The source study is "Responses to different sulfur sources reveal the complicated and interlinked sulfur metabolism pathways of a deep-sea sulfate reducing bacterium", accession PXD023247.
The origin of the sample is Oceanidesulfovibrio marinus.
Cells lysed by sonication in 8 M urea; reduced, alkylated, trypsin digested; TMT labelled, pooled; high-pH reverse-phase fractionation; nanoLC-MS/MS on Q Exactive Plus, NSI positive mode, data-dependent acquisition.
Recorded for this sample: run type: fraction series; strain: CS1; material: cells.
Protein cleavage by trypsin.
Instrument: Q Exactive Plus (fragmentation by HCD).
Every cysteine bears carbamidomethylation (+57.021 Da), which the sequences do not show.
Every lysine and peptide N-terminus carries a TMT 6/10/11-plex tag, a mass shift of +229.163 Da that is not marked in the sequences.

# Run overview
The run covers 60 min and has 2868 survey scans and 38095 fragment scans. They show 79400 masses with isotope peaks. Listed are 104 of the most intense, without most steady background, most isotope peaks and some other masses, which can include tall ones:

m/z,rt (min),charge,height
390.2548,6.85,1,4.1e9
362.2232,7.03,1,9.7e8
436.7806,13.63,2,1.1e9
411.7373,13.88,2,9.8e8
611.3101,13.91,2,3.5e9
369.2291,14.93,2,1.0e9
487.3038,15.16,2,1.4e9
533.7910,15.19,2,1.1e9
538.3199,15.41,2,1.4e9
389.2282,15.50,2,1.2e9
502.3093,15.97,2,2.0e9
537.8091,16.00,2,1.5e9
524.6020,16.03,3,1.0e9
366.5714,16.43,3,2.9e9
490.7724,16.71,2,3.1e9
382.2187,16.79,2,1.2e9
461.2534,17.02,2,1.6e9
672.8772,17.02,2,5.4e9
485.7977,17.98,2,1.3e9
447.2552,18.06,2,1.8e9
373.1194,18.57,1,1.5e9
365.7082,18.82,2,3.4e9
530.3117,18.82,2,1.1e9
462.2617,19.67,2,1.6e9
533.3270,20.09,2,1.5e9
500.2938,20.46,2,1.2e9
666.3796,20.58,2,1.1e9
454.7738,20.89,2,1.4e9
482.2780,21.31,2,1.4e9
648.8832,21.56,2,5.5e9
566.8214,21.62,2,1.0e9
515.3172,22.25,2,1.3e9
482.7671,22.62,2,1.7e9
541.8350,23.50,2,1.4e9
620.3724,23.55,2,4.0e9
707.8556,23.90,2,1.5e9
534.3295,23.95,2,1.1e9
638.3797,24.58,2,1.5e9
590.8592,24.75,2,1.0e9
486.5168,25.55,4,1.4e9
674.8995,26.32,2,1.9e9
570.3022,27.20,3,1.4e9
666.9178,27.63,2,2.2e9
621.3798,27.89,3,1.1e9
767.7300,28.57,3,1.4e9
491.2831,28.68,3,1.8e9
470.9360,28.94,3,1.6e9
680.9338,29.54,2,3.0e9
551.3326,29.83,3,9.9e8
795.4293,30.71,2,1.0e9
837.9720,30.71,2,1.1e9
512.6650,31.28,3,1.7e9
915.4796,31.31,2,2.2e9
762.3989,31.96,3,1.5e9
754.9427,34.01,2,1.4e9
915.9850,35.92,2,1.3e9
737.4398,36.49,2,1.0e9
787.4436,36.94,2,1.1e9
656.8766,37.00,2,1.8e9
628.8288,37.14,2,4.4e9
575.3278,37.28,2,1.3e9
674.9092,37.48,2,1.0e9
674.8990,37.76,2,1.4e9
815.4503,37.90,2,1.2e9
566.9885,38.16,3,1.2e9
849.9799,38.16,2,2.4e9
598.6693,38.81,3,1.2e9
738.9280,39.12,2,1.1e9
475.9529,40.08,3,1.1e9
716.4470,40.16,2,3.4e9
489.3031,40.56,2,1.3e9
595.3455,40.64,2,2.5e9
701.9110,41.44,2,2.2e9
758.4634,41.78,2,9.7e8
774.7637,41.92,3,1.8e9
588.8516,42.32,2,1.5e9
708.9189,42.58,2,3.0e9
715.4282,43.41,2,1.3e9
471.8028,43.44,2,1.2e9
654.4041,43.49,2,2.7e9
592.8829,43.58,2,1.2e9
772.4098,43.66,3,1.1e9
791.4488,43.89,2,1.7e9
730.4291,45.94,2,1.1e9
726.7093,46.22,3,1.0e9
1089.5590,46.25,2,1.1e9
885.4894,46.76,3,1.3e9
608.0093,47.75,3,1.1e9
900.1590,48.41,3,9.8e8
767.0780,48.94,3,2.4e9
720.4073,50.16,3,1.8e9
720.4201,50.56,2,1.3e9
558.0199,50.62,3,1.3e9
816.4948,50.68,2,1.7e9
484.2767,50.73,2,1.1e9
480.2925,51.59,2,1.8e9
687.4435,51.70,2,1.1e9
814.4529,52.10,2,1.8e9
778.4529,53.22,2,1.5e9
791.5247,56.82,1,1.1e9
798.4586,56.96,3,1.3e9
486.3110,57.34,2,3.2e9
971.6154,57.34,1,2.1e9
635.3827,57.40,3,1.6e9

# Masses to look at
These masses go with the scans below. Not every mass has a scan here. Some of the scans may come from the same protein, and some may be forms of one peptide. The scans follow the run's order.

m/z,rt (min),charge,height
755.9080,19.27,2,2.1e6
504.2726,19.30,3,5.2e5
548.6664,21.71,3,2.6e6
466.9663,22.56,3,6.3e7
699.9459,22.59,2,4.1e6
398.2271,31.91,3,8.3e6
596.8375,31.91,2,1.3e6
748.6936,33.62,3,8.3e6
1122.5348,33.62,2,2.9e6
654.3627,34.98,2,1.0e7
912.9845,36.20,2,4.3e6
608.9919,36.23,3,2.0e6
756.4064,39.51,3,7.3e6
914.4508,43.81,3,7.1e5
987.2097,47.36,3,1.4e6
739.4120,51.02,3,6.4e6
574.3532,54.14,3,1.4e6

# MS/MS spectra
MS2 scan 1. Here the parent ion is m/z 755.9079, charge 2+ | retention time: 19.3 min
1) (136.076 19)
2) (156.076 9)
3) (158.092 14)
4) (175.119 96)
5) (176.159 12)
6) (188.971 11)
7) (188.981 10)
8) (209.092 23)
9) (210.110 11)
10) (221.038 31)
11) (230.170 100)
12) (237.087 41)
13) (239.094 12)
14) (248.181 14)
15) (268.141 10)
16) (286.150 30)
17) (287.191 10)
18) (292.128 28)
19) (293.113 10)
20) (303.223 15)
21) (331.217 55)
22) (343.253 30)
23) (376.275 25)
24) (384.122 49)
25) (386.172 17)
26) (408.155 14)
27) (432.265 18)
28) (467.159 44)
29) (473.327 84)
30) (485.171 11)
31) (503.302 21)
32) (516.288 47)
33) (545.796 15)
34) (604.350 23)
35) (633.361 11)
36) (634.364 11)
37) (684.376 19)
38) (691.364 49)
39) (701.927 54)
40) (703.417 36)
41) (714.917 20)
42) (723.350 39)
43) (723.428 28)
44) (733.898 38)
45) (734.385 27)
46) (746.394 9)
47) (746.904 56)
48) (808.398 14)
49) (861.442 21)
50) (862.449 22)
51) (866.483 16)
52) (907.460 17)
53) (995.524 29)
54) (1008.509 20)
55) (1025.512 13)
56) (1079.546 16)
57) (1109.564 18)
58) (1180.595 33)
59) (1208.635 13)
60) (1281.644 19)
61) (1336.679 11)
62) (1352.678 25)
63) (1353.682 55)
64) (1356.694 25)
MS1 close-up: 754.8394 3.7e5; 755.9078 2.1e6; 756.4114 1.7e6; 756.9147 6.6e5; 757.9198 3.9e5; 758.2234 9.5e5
Call: TTATVYENVQR
Confidence in the match: confident, 99%
Close rivals: none
Source protein: Uncharacterized protein (DQK91_08415, A0A6P1ZKZ8)
Explained peaks:
230.170 cleaved tag
175.119 y1
746.904 prec-H2O++
331.217 b1
516.288 y4
703.417 b5
1180.595 y10
286.150 y2-NH3
995.524 b7
604.350 b4
503.302 b3
1008.509 y8
136.076 Y immonium
432.265 b2
1109.564 b8
907.460 y7
1079.546 y9
866.483 b6
303.223 a1
808.398 y6
158.092 y1-NH3
1208.635 b9

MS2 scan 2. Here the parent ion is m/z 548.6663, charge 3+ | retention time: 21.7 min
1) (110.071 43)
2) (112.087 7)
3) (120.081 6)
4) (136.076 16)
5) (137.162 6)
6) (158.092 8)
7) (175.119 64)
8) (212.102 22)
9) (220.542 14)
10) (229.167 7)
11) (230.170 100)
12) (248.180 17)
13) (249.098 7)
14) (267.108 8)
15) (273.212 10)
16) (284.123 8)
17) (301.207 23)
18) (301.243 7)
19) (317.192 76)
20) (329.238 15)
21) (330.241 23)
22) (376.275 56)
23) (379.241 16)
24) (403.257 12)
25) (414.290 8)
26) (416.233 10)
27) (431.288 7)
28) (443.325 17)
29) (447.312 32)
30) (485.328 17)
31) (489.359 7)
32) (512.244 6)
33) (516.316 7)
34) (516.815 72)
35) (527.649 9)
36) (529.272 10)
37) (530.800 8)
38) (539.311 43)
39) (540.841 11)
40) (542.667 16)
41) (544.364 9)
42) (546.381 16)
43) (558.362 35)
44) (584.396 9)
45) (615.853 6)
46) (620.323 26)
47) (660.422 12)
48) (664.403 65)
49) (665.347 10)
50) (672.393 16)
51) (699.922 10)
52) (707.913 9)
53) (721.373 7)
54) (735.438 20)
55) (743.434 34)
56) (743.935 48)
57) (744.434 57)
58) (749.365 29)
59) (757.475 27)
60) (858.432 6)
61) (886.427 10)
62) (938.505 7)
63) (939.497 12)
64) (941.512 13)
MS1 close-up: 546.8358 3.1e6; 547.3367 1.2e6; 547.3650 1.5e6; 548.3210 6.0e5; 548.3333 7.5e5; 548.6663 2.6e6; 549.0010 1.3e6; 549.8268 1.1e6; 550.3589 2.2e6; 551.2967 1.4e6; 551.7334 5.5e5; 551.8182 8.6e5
Call: ALAVSSKPDAAR
Confidence in the match: confident, 99%
Close rivals: none
Source protein: Methionine synthase (E8L03_04845, A0ABX6NCH0)
Explained peaks:
230.170 cleaved tag
317.192 y3
664.403 b9++
175.119 y1
558.362 b7++
301.207 b1
735.438 b11++
485.328 b3
542.667 prec-H2O+++
672.393 y11++
529.272 y5
273.212 a1
699.922 b10++
584.396 b4
414.290 b2
158.092 y1-NH3
284.123 int(PDA)
530.800 y8++
112.087 R-NH3 immonium
512.244 y5-NH3
615.853 y10++

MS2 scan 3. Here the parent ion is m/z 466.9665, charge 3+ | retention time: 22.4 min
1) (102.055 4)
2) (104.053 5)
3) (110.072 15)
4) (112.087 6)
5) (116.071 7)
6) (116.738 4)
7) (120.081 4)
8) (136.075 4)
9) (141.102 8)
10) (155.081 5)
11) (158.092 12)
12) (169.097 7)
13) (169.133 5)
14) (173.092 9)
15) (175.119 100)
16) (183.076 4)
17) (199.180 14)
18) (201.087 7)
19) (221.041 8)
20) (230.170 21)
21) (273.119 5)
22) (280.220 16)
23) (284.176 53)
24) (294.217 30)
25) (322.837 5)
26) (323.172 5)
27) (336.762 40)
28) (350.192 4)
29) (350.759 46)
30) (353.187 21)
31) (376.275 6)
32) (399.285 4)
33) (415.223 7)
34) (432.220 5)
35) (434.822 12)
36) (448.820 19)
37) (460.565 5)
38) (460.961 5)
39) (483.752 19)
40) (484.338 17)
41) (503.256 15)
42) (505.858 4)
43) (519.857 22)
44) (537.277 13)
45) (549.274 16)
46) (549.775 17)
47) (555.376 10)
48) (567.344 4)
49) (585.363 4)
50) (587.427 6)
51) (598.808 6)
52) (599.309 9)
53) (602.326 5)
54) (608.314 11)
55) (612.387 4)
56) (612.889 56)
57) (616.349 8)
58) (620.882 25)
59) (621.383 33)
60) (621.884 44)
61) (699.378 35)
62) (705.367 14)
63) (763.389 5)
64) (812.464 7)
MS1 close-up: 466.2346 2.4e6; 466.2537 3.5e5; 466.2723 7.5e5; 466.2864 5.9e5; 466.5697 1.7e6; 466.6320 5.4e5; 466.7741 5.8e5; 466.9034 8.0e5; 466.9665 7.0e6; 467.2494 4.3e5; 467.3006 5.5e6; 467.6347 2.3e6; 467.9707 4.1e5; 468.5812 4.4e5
Call: KLPVAAADR
Confidence in the match: confident, 99%
Close rivals: none
Source protein: Methionine synthase (E8L03_04845, A0ABX6NCH0)
Explained peaks:
175.119 y1
612.889 b8++
350.759 b2++
699.378 y7
294.217 b1++
519.857 b6++
230.170 cleaved tag
448.820 b4++
484.338 b5++
503.256 y5
158.092 y1-NH3
555.376 b7++
812.464 y8
112.087 R-NH3 immonium
587.427 b1
602.326 y6
460.961 prec-H2O+++
273.119 y2-NH3
432.220 y4
399.285 b3++
350.192 y7++

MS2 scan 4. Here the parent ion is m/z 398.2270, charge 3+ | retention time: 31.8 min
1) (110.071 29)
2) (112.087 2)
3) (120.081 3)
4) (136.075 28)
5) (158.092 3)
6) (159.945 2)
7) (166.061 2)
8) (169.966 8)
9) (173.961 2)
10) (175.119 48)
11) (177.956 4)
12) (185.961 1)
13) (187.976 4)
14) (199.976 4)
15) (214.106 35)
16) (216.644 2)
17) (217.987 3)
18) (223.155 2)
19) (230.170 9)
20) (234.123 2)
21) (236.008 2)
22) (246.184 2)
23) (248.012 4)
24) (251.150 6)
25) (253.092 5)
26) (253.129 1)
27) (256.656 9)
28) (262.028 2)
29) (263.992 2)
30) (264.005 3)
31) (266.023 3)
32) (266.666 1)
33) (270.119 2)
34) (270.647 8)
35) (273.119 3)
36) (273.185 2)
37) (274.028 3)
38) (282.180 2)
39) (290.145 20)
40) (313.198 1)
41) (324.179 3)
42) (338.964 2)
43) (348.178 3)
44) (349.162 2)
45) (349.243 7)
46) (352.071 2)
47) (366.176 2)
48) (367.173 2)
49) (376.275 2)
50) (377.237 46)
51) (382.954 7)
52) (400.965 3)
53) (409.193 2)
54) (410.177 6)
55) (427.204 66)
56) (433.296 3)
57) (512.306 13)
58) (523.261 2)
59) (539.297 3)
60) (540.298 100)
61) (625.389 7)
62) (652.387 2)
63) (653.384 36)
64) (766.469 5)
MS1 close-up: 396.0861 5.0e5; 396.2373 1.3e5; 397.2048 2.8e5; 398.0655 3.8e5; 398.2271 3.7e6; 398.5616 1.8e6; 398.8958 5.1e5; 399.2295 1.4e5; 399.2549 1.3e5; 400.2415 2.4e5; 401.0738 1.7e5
Call: FYILHDR
Confidence in the match: confident, 99%
Close rivals: none
Source protein: FAD-dependent monooxygenase (DQK91_21200, A0A6P1Z9W1)
Explained peaks:
540.298 b2
427.204 y3
175.119 y1
377.237 b1
653.384 b3
214.106 y3++
110.071 H immonium
136.075 Y immonium
290.145 y2
512.306 a2
230.170 cleaved tag
270.647 y4++
625.389 a3
349.243 a1
251.150 int(LH)
410.177 y3-NH3
253.092 int(HD)
766.469 b4
120.081 F immonium
273.119 y2-NH3
158.092 y1-NH3
523.261 y4-NH3
112.087 R-NH3 immonium
223.155 int(LH-CO)
409.193 y3-H2O
366.176 int(LHD)

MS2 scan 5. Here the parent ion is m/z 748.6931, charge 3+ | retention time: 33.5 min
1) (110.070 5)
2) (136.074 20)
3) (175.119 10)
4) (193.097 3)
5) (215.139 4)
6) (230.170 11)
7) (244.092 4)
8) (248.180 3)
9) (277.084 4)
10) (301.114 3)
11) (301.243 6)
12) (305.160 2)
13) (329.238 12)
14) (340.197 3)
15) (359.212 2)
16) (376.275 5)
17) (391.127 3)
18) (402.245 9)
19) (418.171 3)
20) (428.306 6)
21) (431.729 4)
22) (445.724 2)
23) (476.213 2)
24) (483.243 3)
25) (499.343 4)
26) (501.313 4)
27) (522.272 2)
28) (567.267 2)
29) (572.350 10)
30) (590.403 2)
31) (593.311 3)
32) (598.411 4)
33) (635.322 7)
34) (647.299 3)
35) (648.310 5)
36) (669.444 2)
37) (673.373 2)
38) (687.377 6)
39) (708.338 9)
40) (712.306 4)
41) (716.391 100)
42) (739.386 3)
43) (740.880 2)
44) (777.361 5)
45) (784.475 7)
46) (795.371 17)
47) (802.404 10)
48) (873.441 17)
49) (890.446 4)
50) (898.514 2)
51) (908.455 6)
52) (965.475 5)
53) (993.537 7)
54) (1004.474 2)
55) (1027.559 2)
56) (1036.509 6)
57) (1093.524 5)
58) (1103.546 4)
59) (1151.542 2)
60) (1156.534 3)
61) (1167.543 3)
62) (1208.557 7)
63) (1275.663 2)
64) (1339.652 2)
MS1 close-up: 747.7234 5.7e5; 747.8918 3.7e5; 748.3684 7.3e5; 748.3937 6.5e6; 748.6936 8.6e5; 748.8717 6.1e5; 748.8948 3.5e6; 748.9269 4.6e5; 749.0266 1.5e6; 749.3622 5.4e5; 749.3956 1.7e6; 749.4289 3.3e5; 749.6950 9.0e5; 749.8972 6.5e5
Call: EYADSIGADGYADDAVGAVR
Confidence in the match: confident, 99%
Close rivals: none
Source protein: Methionine synthase (E8L03_04845, A0ABX6NCH0)
Explained peaks:
136.074 Y immonium
795.371 b5
873.441 y9
230.170 cleaved tag
802.404 y8
572.350 y6
175.119 y1
402.245 y4
708.338 b4
1208.557 b10
687.377 y7
908.455 b6
1036.509 b8
965.475 b7
777.361 b5-H2O
1093.524 y11
501.313 y5
244.092 int(GAD)
890.446 b6-H2O
593.311 b3
301.114 int(GADG)
359.212 b1
1151.542 b9
522.272 b2
Likely co-fragmented peptide: VVAVADNEM[+15.9949]FR/2 at m/z 748.39, with b2 428.306, b3 499.343, b4 598.411, b5 669.444, y5 712.306, b6 784.475, b7 898.514, b8 1027.559, y10 1167.543

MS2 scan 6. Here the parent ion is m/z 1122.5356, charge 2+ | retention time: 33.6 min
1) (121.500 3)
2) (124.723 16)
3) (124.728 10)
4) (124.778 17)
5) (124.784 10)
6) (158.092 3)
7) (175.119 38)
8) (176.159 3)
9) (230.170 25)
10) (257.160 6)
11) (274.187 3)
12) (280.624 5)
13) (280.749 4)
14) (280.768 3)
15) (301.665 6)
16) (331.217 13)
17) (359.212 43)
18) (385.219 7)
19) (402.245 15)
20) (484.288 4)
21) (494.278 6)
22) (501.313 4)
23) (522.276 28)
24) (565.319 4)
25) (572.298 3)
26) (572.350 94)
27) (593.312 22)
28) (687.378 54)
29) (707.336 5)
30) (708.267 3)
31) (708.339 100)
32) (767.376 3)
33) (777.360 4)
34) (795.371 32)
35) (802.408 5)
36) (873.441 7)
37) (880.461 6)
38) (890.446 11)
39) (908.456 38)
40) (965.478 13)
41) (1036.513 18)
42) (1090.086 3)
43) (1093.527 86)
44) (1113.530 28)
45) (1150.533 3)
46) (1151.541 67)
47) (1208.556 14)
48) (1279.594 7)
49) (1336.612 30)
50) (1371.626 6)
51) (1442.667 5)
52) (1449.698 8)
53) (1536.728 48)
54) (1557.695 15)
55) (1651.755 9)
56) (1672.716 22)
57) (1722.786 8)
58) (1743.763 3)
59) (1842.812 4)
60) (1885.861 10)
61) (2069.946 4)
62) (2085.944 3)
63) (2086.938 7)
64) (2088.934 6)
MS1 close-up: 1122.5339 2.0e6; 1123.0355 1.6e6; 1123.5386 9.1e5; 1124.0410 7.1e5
Same neutral mass as scan 5, at another charge and at about the same time. Shared peaks include that scan's y1, y4, y5, y6, y7, y8, y9 and y11.
Call: EYADSIGADGYADDAVGAVR
Confidence in the match: confident, 99%
Close rivals: none
Source protein: Methionine synthase (E8L03_04845, A0ABX6NCH0)
Explained peaks:
708.339 b4
572.350 y6
1093.527 y11
1151.541 b9
687.378 y7
1536.728 y16
359.212 b1
175.119 y1
908.456 b6
795.371 b5
1336.612 y14
522.276 b2
1113.530 prec-H2O++
230.170 cleaved tag
593.312 b3
1672.716 b14
1036.513 b8
1557.695 b13
402.245 y4
1208.556 b10
331.217 a1
965.478 b7
890.446 b6-H2O
1885.861 y19
1651.755 y17
1722.786 y18
1449.698 y15
1279.594 y13
873.441 y9
385.219 y4-NH3
257.160 y2-NH3
494.278 a2
880.461 a6
1371.626 b11
1442.667 b12
802.408 y8
501.313 y5
1842.812 b16
565.319 a3
2069.946 b19
484.288 y5-NH3
777.360 b5-H2O
158.092 y1-NH3
274.187 y2
767.376 a5
1743.763 b15

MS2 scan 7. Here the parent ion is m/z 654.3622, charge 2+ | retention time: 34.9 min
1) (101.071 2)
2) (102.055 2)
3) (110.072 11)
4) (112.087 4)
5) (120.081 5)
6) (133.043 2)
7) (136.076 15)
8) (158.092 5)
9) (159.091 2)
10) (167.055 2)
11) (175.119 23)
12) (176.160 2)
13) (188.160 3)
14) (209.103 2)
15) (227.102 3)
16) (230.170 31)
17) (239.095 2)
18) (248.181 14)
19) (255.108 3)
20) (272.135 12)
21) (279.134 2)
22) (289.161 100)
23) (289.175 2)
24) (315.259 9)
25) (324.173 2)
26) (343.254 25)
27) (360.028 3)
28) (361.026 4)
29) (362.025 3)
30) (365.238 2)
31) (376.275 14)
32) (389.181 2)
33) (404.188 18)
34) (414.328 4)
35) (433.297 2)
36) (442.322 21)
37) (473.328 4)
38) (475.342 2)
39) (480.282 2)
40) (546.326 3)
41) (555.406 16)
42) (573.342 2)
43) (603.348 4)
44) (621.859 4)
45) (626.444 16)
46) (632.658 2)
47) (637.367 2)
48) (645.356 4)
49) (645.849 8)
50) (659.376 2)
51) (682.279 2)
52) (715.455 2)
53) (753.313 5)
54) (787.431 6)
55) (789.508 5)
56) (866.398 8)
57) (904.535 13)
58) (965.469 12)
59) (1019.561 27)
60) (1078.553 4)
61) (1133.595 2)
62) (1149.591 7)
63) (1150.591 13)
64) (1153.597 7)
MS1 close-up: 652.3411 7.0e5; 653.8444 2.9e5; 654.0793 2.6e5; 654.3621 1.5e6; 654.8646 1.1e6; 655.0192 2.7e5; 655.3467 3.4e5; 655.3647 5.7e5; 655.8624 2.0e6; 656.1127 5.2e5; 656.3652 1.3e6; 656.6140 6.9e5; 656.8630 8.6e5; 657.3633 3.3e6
Call: LVLAYDDNR
Confidence in the match: confident, 99%
Close rivals: none
Source protein: FHA domain-containing protein (DQK91_12070, A0A6P1ZFD2)
Explained peaks:
289.161 y2
230.170 cleaved tag
1019.561 b7
343.254 b1
175.119 y1
442.322 b2
404.188 y3
626.444 b4
555.406 b3
136.076 Y immonium
904.535 b6
272.135 y2-NH3
965.469 y8
315.259 a1
645.849 prec-NH3++
866.398 y7
753.313 y6
789.508 b5
158.092 y1-NH3
645.356 prec-H2O++
414.328 a2
112.087 R-NH3 immonium
1133.595 b8
682.279 y5

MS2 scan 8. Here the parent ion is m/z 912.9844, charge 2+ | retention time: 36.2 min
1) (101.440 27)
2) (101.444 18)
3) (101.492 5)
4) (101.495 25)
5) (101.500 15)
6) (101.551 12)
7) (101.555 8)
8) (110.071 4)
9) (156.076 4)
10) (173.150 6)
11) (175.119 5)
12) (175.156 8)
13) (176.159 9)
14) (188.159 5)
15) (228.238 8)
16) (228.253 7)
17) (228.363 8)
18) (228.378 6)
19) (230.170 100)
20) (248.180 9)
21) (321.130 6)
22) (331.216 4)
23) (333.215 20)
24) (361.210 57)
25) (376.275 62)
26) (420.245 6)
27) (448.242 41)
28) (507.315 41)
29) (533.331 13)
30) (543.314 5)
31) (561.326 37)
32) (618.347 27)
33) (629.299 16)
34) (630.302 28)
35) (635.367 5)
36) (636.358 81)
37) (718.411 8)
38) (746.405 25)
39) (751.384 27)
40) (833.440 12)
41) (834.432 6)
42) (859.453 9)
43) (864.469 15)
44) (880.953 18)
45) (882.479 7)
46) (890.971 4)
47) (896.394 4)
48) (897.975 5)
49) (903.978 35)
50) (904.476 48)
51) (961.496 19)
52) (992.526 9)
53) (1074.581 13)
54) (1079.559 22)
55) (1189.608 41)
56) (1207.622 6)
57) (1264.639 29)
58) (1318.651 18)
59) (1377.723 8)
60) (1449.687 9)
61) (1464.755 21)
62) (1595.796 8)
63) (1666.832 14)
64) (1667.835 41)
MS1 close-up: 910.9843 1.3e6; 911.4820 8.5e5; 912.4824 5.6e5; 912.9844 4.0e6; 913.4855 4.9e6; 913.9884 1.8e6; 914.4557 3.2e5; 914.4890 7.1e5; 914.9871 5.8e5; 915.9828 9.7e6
Call: MSLGQSQIDEMK
Confidence in the match: confident, 99%
Close rivals: none
Source protein: FHA domain-containing protein (DQK91_12070, A0A6P1ZFD2)
Explained peaks:
230.170 cleaved tag
636.358 y3
376.275 y1
361.210 b1
904.476 prec-NH3++
1189.608 b9
448.242 b2
507.315 y2
561.326 b3
903.978 prec-H2O++
1264.639 y9
618.347 b4
751.384 y4
746.405 b5
1079.559 y7
1464.755 y11
333.215 a1
961.496 b7
1318.651 b10
864.469 y5
533.331 a3
1074.581 b8
833.440 b6
1449.687 b11
992.526 y6
1377.723 y10
718.411 a5
1207.622 y8
420.245 a2
543.314 b3-H2O

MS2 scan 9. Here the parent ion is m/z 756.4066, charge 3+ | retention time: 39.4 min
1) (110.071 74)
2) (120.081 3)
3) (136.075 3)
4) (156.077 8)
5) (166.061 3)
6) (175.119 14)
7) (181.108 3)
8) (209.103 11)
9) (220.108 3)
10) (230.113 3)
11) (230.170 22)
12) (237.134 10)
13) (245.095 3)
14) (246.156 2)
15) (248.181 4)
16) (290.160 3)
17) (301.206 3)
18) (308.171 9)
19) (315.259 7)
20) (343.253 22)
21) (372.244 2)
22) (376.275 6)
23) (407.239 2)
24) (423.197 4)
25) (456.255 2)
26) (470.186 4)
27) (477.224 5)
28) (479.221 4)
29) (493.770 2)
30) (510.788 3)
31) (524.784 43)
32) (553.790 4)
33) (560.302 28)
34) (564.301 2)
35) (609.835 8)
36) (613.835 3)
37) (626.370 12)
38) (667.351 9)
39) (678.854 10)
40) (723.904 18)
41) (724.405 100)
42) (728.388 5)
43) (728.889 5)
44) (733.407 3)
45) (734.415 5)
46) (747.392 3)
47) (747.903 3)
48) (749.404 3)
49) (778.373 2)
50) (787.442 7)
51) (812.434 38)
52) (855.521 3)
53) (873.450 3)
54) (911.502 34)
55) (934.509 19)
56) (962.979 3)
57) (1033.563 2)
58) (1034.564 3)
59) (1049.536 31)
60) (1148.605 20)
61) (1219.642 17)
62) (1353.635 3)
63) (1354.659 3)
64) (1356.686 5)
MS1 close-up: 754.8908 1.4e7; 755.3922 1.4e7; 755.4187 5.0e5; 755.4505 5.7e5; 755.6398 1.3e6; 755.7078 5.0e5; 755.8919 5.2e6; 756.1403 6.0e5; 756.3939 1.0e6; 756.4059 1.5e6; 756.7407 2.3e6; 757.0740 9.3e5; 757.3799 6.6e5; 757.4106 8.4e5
Call: LPADADVHAVN[+0.9840]FSQVQVAR
Confidence in the match: confident, 99%
Close rivals: none
Source protein: Methionine synthase (E8L03_04845, A0ABX6NCH0)
Explained peaks:
110.071 H immonium
524.784 b8++
812.434 b6
911.502 b7
1049.536 y9
560.302 b9++
230.170 cleaved tag
343.253 b1
1148.605 y10
934.509 y8
1219.642 y11
175.119 y1
626.370 b4
209.103 int(HA)
237.134 int(VH)
678.854 y12++
308.171 int(VHA)
667.351 b11++
609.835 b10++
315.259 a1
787.442 y7
728.889 y13++ 13C
728.388 y13++
423.197 int(ADVH)
470.186 int(PADAD)
962.979 y18++
181.108 int(HA-CO)
120.081 F immonium
246.156 y2
407.239 int(VHAV)
456.255 y4-NH3

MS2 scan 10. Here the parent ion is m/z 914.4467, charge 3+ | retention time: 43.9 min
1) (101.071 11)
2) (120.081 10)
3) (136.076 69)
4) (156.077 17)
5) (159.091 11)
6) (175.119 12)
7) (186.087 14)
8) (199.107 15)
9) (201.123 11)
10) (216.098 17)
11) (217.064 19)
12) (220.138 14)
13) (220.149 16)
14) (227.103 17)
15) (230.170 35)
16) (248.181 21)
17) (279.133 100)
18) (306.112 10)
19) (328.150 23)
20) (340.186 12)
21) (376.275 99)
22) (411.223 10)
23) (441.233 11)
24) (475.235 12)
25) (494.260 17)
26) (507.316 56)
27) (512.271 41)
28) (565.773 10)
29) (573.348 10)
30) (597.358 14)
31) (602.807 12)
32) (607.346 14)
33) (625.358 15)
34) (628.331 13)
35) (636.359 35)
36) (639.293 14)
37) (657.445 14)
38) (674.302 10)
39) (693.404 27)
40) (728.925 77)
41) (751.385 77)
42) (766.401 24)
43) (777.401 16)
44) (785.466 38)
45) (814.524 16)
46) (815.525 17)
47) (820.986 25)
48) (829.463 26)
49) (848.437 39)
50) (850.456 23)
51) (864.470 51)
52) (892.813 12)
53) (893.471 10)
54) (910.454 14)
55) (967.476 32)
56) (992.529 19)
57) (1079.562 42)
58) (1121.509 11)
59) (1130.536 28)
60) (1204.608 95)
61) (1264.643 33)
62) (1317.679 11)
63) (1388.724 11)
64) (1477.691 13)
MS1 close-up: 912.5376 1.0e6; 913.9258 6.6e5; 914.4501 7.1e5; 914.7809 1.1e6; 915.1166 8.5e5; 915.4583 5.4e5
Relative to scan 8, the neutral mass is about 916.36 Da heavier. Recurring here: scan 8's y1, y2, y3, y4, y5, y6, y7 and y9. Moved by the same mass: that scan's b3 to 1477.691 (b11 here).
Call: M[+15.9949]FLEGSGYM[+15.9949]SLGQSQIDEMK
Confidence in the match: confident, 99%
Close rivals: none
Source protein: FHA domain-containing protein (DQK91_12070, A0A6P1ZFD2)
Explained peaks:
376.275 y1
751.385 y4
136.076 Y immonium
507.316 y2
864.470 y5
1079.562 y7
636.359 y3
230.170 cleaved tag
1264.643 y9
967.476 b7
1130.536 b8
766.401 b4
992.529 y6
910.454 b6
1477.691 b11
101.071 Q immonium
120.081 F immonium

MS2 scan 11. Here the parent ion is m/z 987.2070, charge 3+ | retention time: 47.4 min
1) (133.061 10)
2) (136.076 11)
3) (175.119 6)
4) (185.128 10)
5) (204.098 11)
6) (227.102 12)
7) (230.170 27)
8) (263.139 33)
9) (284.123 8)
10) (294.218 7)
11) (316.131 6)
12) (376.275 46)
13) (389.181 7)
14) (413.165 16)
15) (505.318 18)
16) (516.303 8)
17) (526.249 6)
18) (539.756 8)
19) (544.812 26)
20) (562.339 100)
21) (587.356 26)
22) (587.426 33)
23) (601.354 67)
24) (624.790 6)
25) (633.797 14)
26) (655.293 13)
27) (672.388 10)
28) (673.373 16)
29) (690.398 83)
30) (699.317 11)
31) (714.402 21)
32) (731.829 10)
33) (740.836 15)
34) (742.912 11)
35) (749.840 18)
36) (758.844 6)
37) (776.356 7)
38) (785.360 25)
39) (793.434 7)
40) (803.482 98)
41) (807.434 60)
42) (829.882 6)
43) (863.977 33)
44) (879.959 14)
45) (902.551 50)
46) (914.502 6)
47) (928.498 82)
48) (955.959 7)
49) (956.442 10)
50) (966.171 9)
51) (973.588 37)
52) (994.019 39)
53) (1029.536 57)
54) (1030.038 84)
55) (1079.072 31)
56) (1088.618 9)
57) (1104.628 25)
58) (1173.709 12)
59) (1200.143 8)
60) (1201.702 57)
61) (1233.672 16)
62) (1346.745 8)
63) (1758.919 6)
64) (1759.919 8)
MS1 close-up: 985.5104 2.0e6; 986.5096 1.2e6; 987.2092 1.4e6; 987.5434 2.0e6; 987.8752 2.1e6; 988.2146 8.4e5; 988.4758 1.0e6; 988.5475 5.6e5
Call: KPSMEGLPEGELEMAVIQGEK
Confidence in the match: confident, 99%
Close rivals: none
Source protein: Methionine synthase (E8L03_04845, A0ABX6NCH0)
Explained peaks:
562.339 y3
803.482 y5
1030.038 b15++ 13C
690.398 y4
928.498 b13++
601.354 b7++
807.434 b11++
1201.702 b7
1029.536 b15++
902.551 b4
376.275 y1
994.019 b14++
973.588 y7
863.977 b12++
587.426 b1
1079.072 b16++
230.170 cleaved tag
544.812 b6++
1104.628 y8
714.402 b9++
505.318 y2
1233.672 y9
413.165 int(PEGE)
673.373 y4-NH3
879.959 y14++
655.293 int(PEGELE)
1173.709 a7
227.102 int(PE)
742.912 b10++
672.388 y4-H2O
1088.618 b6
284.123 int(PEG)
1759.919 y14 13C
1346.745 y10
516.303 b5++
294.218 b1++
526.249 int(PEGEL)
316.131 int(PSM)
1758.919 y14

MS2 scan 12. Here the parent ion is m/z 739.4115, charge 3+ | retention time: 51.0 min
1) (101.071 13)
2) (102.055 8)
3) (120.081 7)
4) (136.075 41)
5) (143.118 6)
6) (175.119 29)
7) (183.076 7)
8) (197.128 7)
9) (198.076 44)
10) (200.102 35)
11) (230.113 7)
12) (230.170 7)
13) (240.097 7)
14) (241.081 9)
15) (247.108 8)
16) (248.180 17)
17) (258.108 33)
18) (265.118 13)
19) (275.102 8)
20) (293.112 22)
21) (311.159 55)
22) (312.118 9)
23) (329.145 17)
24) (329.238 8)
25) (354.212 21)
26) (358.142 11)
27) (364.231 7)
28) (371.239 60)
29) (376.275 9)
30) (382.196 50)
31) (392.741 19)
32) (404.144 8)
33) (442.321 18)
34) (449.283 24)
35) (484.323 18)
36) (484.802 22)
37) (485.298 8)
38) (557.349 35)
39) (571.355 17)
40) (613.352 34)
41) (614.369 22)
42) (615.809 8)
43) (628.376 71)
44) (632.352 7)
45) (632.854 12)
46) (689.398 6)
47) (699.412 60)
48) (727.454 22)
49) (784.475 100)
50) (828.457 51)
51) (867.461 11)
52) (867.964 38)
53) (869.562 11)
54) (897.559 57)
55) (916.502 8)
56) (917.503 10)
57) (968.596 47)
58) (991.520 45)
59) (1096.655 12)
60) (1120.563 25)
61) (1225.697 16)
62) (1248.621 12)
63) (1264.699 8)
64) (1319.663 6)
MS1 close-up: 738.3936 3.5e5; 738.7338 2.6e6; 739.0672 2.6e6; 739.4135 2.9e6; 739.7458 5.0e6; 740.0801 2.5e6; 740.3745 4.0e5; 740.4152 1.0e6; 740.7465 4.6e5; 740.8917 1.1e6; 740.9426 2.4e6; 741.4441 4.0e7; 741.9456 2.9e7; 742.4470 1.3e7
Call: VLN[+0.9840]GLGLAQEYEAGSLPVR
Confidence in the match: confident, 99%
Close rivals: none
Source protein: FAD-dependent monooxygenase (DQK91_21200, A0A6P1Z9W1)
Explained peaks:
784.475 b6
628.376 y6
699.412 y7
371.239 y3
897.559 b7
828.457 y8
968.596 b8
991.520 y9
136.075 Y immonium
557.349 b3
200.102 int(AQ)
258.108 int(QE)
175.119 y1
1120.563 y10
614.369 b4
293.112 int(EY)
727.454 b5
354.212 y3-NH3
484.323 y4
442.321 b2
571.355 y5
329.145 int(AQE)
1225.697 b10
265.118 int(EY-CO)
101.071 Q immonium
1096.655 b9
1248.621 y11
869.562 a7
102.055 E immonium
615.809 y11-H2O++
329.238 b1
275.102 int(EY-H2O)
230.170 cleaved tag
197.128 int(PV)
240.097 int(QE-H2O)
230.113 int(QE-CO)
1319.663 y12

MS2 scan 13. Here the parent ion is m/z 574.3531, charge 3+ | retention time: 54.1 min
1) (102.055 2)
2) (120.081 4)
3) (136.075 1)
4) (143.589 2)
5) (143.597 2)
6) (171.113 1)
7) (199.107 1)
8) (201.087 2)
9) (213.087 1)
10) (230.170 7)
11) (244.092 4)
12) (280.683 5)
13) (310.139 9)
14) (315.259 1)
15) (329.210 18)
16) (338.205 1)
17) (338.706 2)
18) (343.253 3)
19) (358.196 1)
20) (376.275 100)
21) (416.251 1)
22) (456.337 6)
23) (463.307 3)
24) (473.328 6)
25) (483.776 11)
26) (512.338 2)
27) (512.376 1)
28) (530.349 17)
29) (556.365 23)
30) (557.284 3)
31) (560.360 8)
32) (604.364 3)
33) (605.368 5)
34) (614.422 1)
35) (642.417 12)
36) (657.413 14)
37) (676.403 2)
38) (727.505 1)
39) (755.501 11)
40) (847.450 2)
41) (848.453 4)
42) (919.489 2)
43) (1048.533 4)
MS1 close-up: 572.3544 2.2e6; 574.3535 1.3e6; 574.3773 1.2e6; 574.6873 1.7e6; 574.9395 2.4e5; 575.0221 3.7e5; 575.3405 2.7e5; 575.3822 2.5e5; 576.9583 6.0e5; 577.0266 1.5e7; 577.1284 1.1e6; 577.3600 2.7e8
Call: ILWLPPDPPSK
Confidence in the match: confident, 99%
Close rivals: none
Source protein: Uncharacterized protein (E8L03_16735, A0ABX6NIK7)
Explained peaks:
376.275 y1
329.210 y4++
657.413 y4
642.417 b3
755.501 b4
483.776 y7++
310.139 int(PPD)
560.360 y3
230.170 cleaved tag
456.337 b2
280.683 y3++
343.253 b1
463.307 y2
213.087 int(PD)
614.422 a3
727.505 a4
315.259 a1

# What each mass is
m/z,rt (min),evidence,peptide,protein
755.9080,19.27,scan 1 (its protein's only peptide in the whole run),TTATVYENVQR,Uncharacterized protein (A0A6P1ZKZ8) (rests on one peptide)
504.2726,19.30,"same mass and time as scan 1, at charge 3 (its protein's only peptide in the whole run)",TTATVYENVQR,Uncharacterized protein (A0A6P1ZKZ8) (rests on one peptide)
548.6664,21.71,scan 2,ALAVSSKPDAAR,Methionine synthase (A0ABX6NCH0)
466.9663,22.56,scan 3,KLPVAAADR,Methionine synthase (A0ABX6NCH0)
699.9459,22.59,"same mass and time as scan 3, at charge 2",KLPVAAADR,Methionine synthase (A0ABX6NCH0)
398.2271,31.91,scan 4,FYILHDR,FAD-dependent monooxygenase (A0A6P1Z9W1)
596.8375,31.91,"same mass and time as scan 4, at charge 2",FYILHDR,FAD-dependent monooxygenase (A0A6P1Z9W1)
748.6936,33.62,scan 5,EYADSIGADGYADDAVGAVR,Methionine synthase (A0ABX6NCH0)
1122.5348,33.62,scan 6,EYADSIGADGYADDAVGAVR,Methionine synthase (A0ABX6NCH0)
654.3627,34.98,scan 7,LVLAYDDNR,FHA domain-containing protein (A0A6P1ZFD2)
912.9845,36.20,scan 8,MSLGQSQIDEMK,FHA domain-containing protein (A0A6P1ZFD2)
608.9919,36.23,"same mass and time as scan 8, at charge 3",MSLGQSQIDEMK,FHA domain-containing protein (A0A6P1ZFD2)
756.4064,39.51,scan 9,LPADADVHAVN[+0.9840]FSQVQVAR,Methionine synthase (A0ABX6NCH0)
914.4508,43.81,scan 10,M[+15.9949]FLEGSGYM[+15.9949]SLGQSQIDEMK,FHA domain-containing protein (A0A6P1ZFD2)
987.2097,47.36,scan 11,KPSMEGLPEGELEMAVIQGEK,Methionine synthase (A0ABX6NCH0)
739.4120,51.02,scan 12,VLN[+0.9840]GLGLAQEYEAGSLPVR,FAD-dependent monooxygenase (A0A6P1Z9W1)
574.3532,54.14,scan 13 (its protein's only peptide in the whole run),ILWLPPDPPSK,Uncharacterized protein (A0ABX6NIK7) (rests on one peptide)

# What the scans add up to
- Scans 2, 3, 5, 6, 9 and 11: 5 peptides of Methionine synthase (E8L03_04845, A0ABX6NCH0). These scans cover residues 54-72, 427-435, 462-473, 573-593 and 760-779 of its 791 residues.
- Scans 4 and 12: 2 peptides of FAD-dependent monooxygenase (DQK91_21200, A0A6P1Z9W1). These scans cover residues 73-98 of its 397 residues.
- Scans 7, 8 and 10: 3 peptides of FHA domain-containing protein (DQK91_12070, A0A6P1ZFD2). These scans cover residues 45-53 and 124-143 of its 154 residues.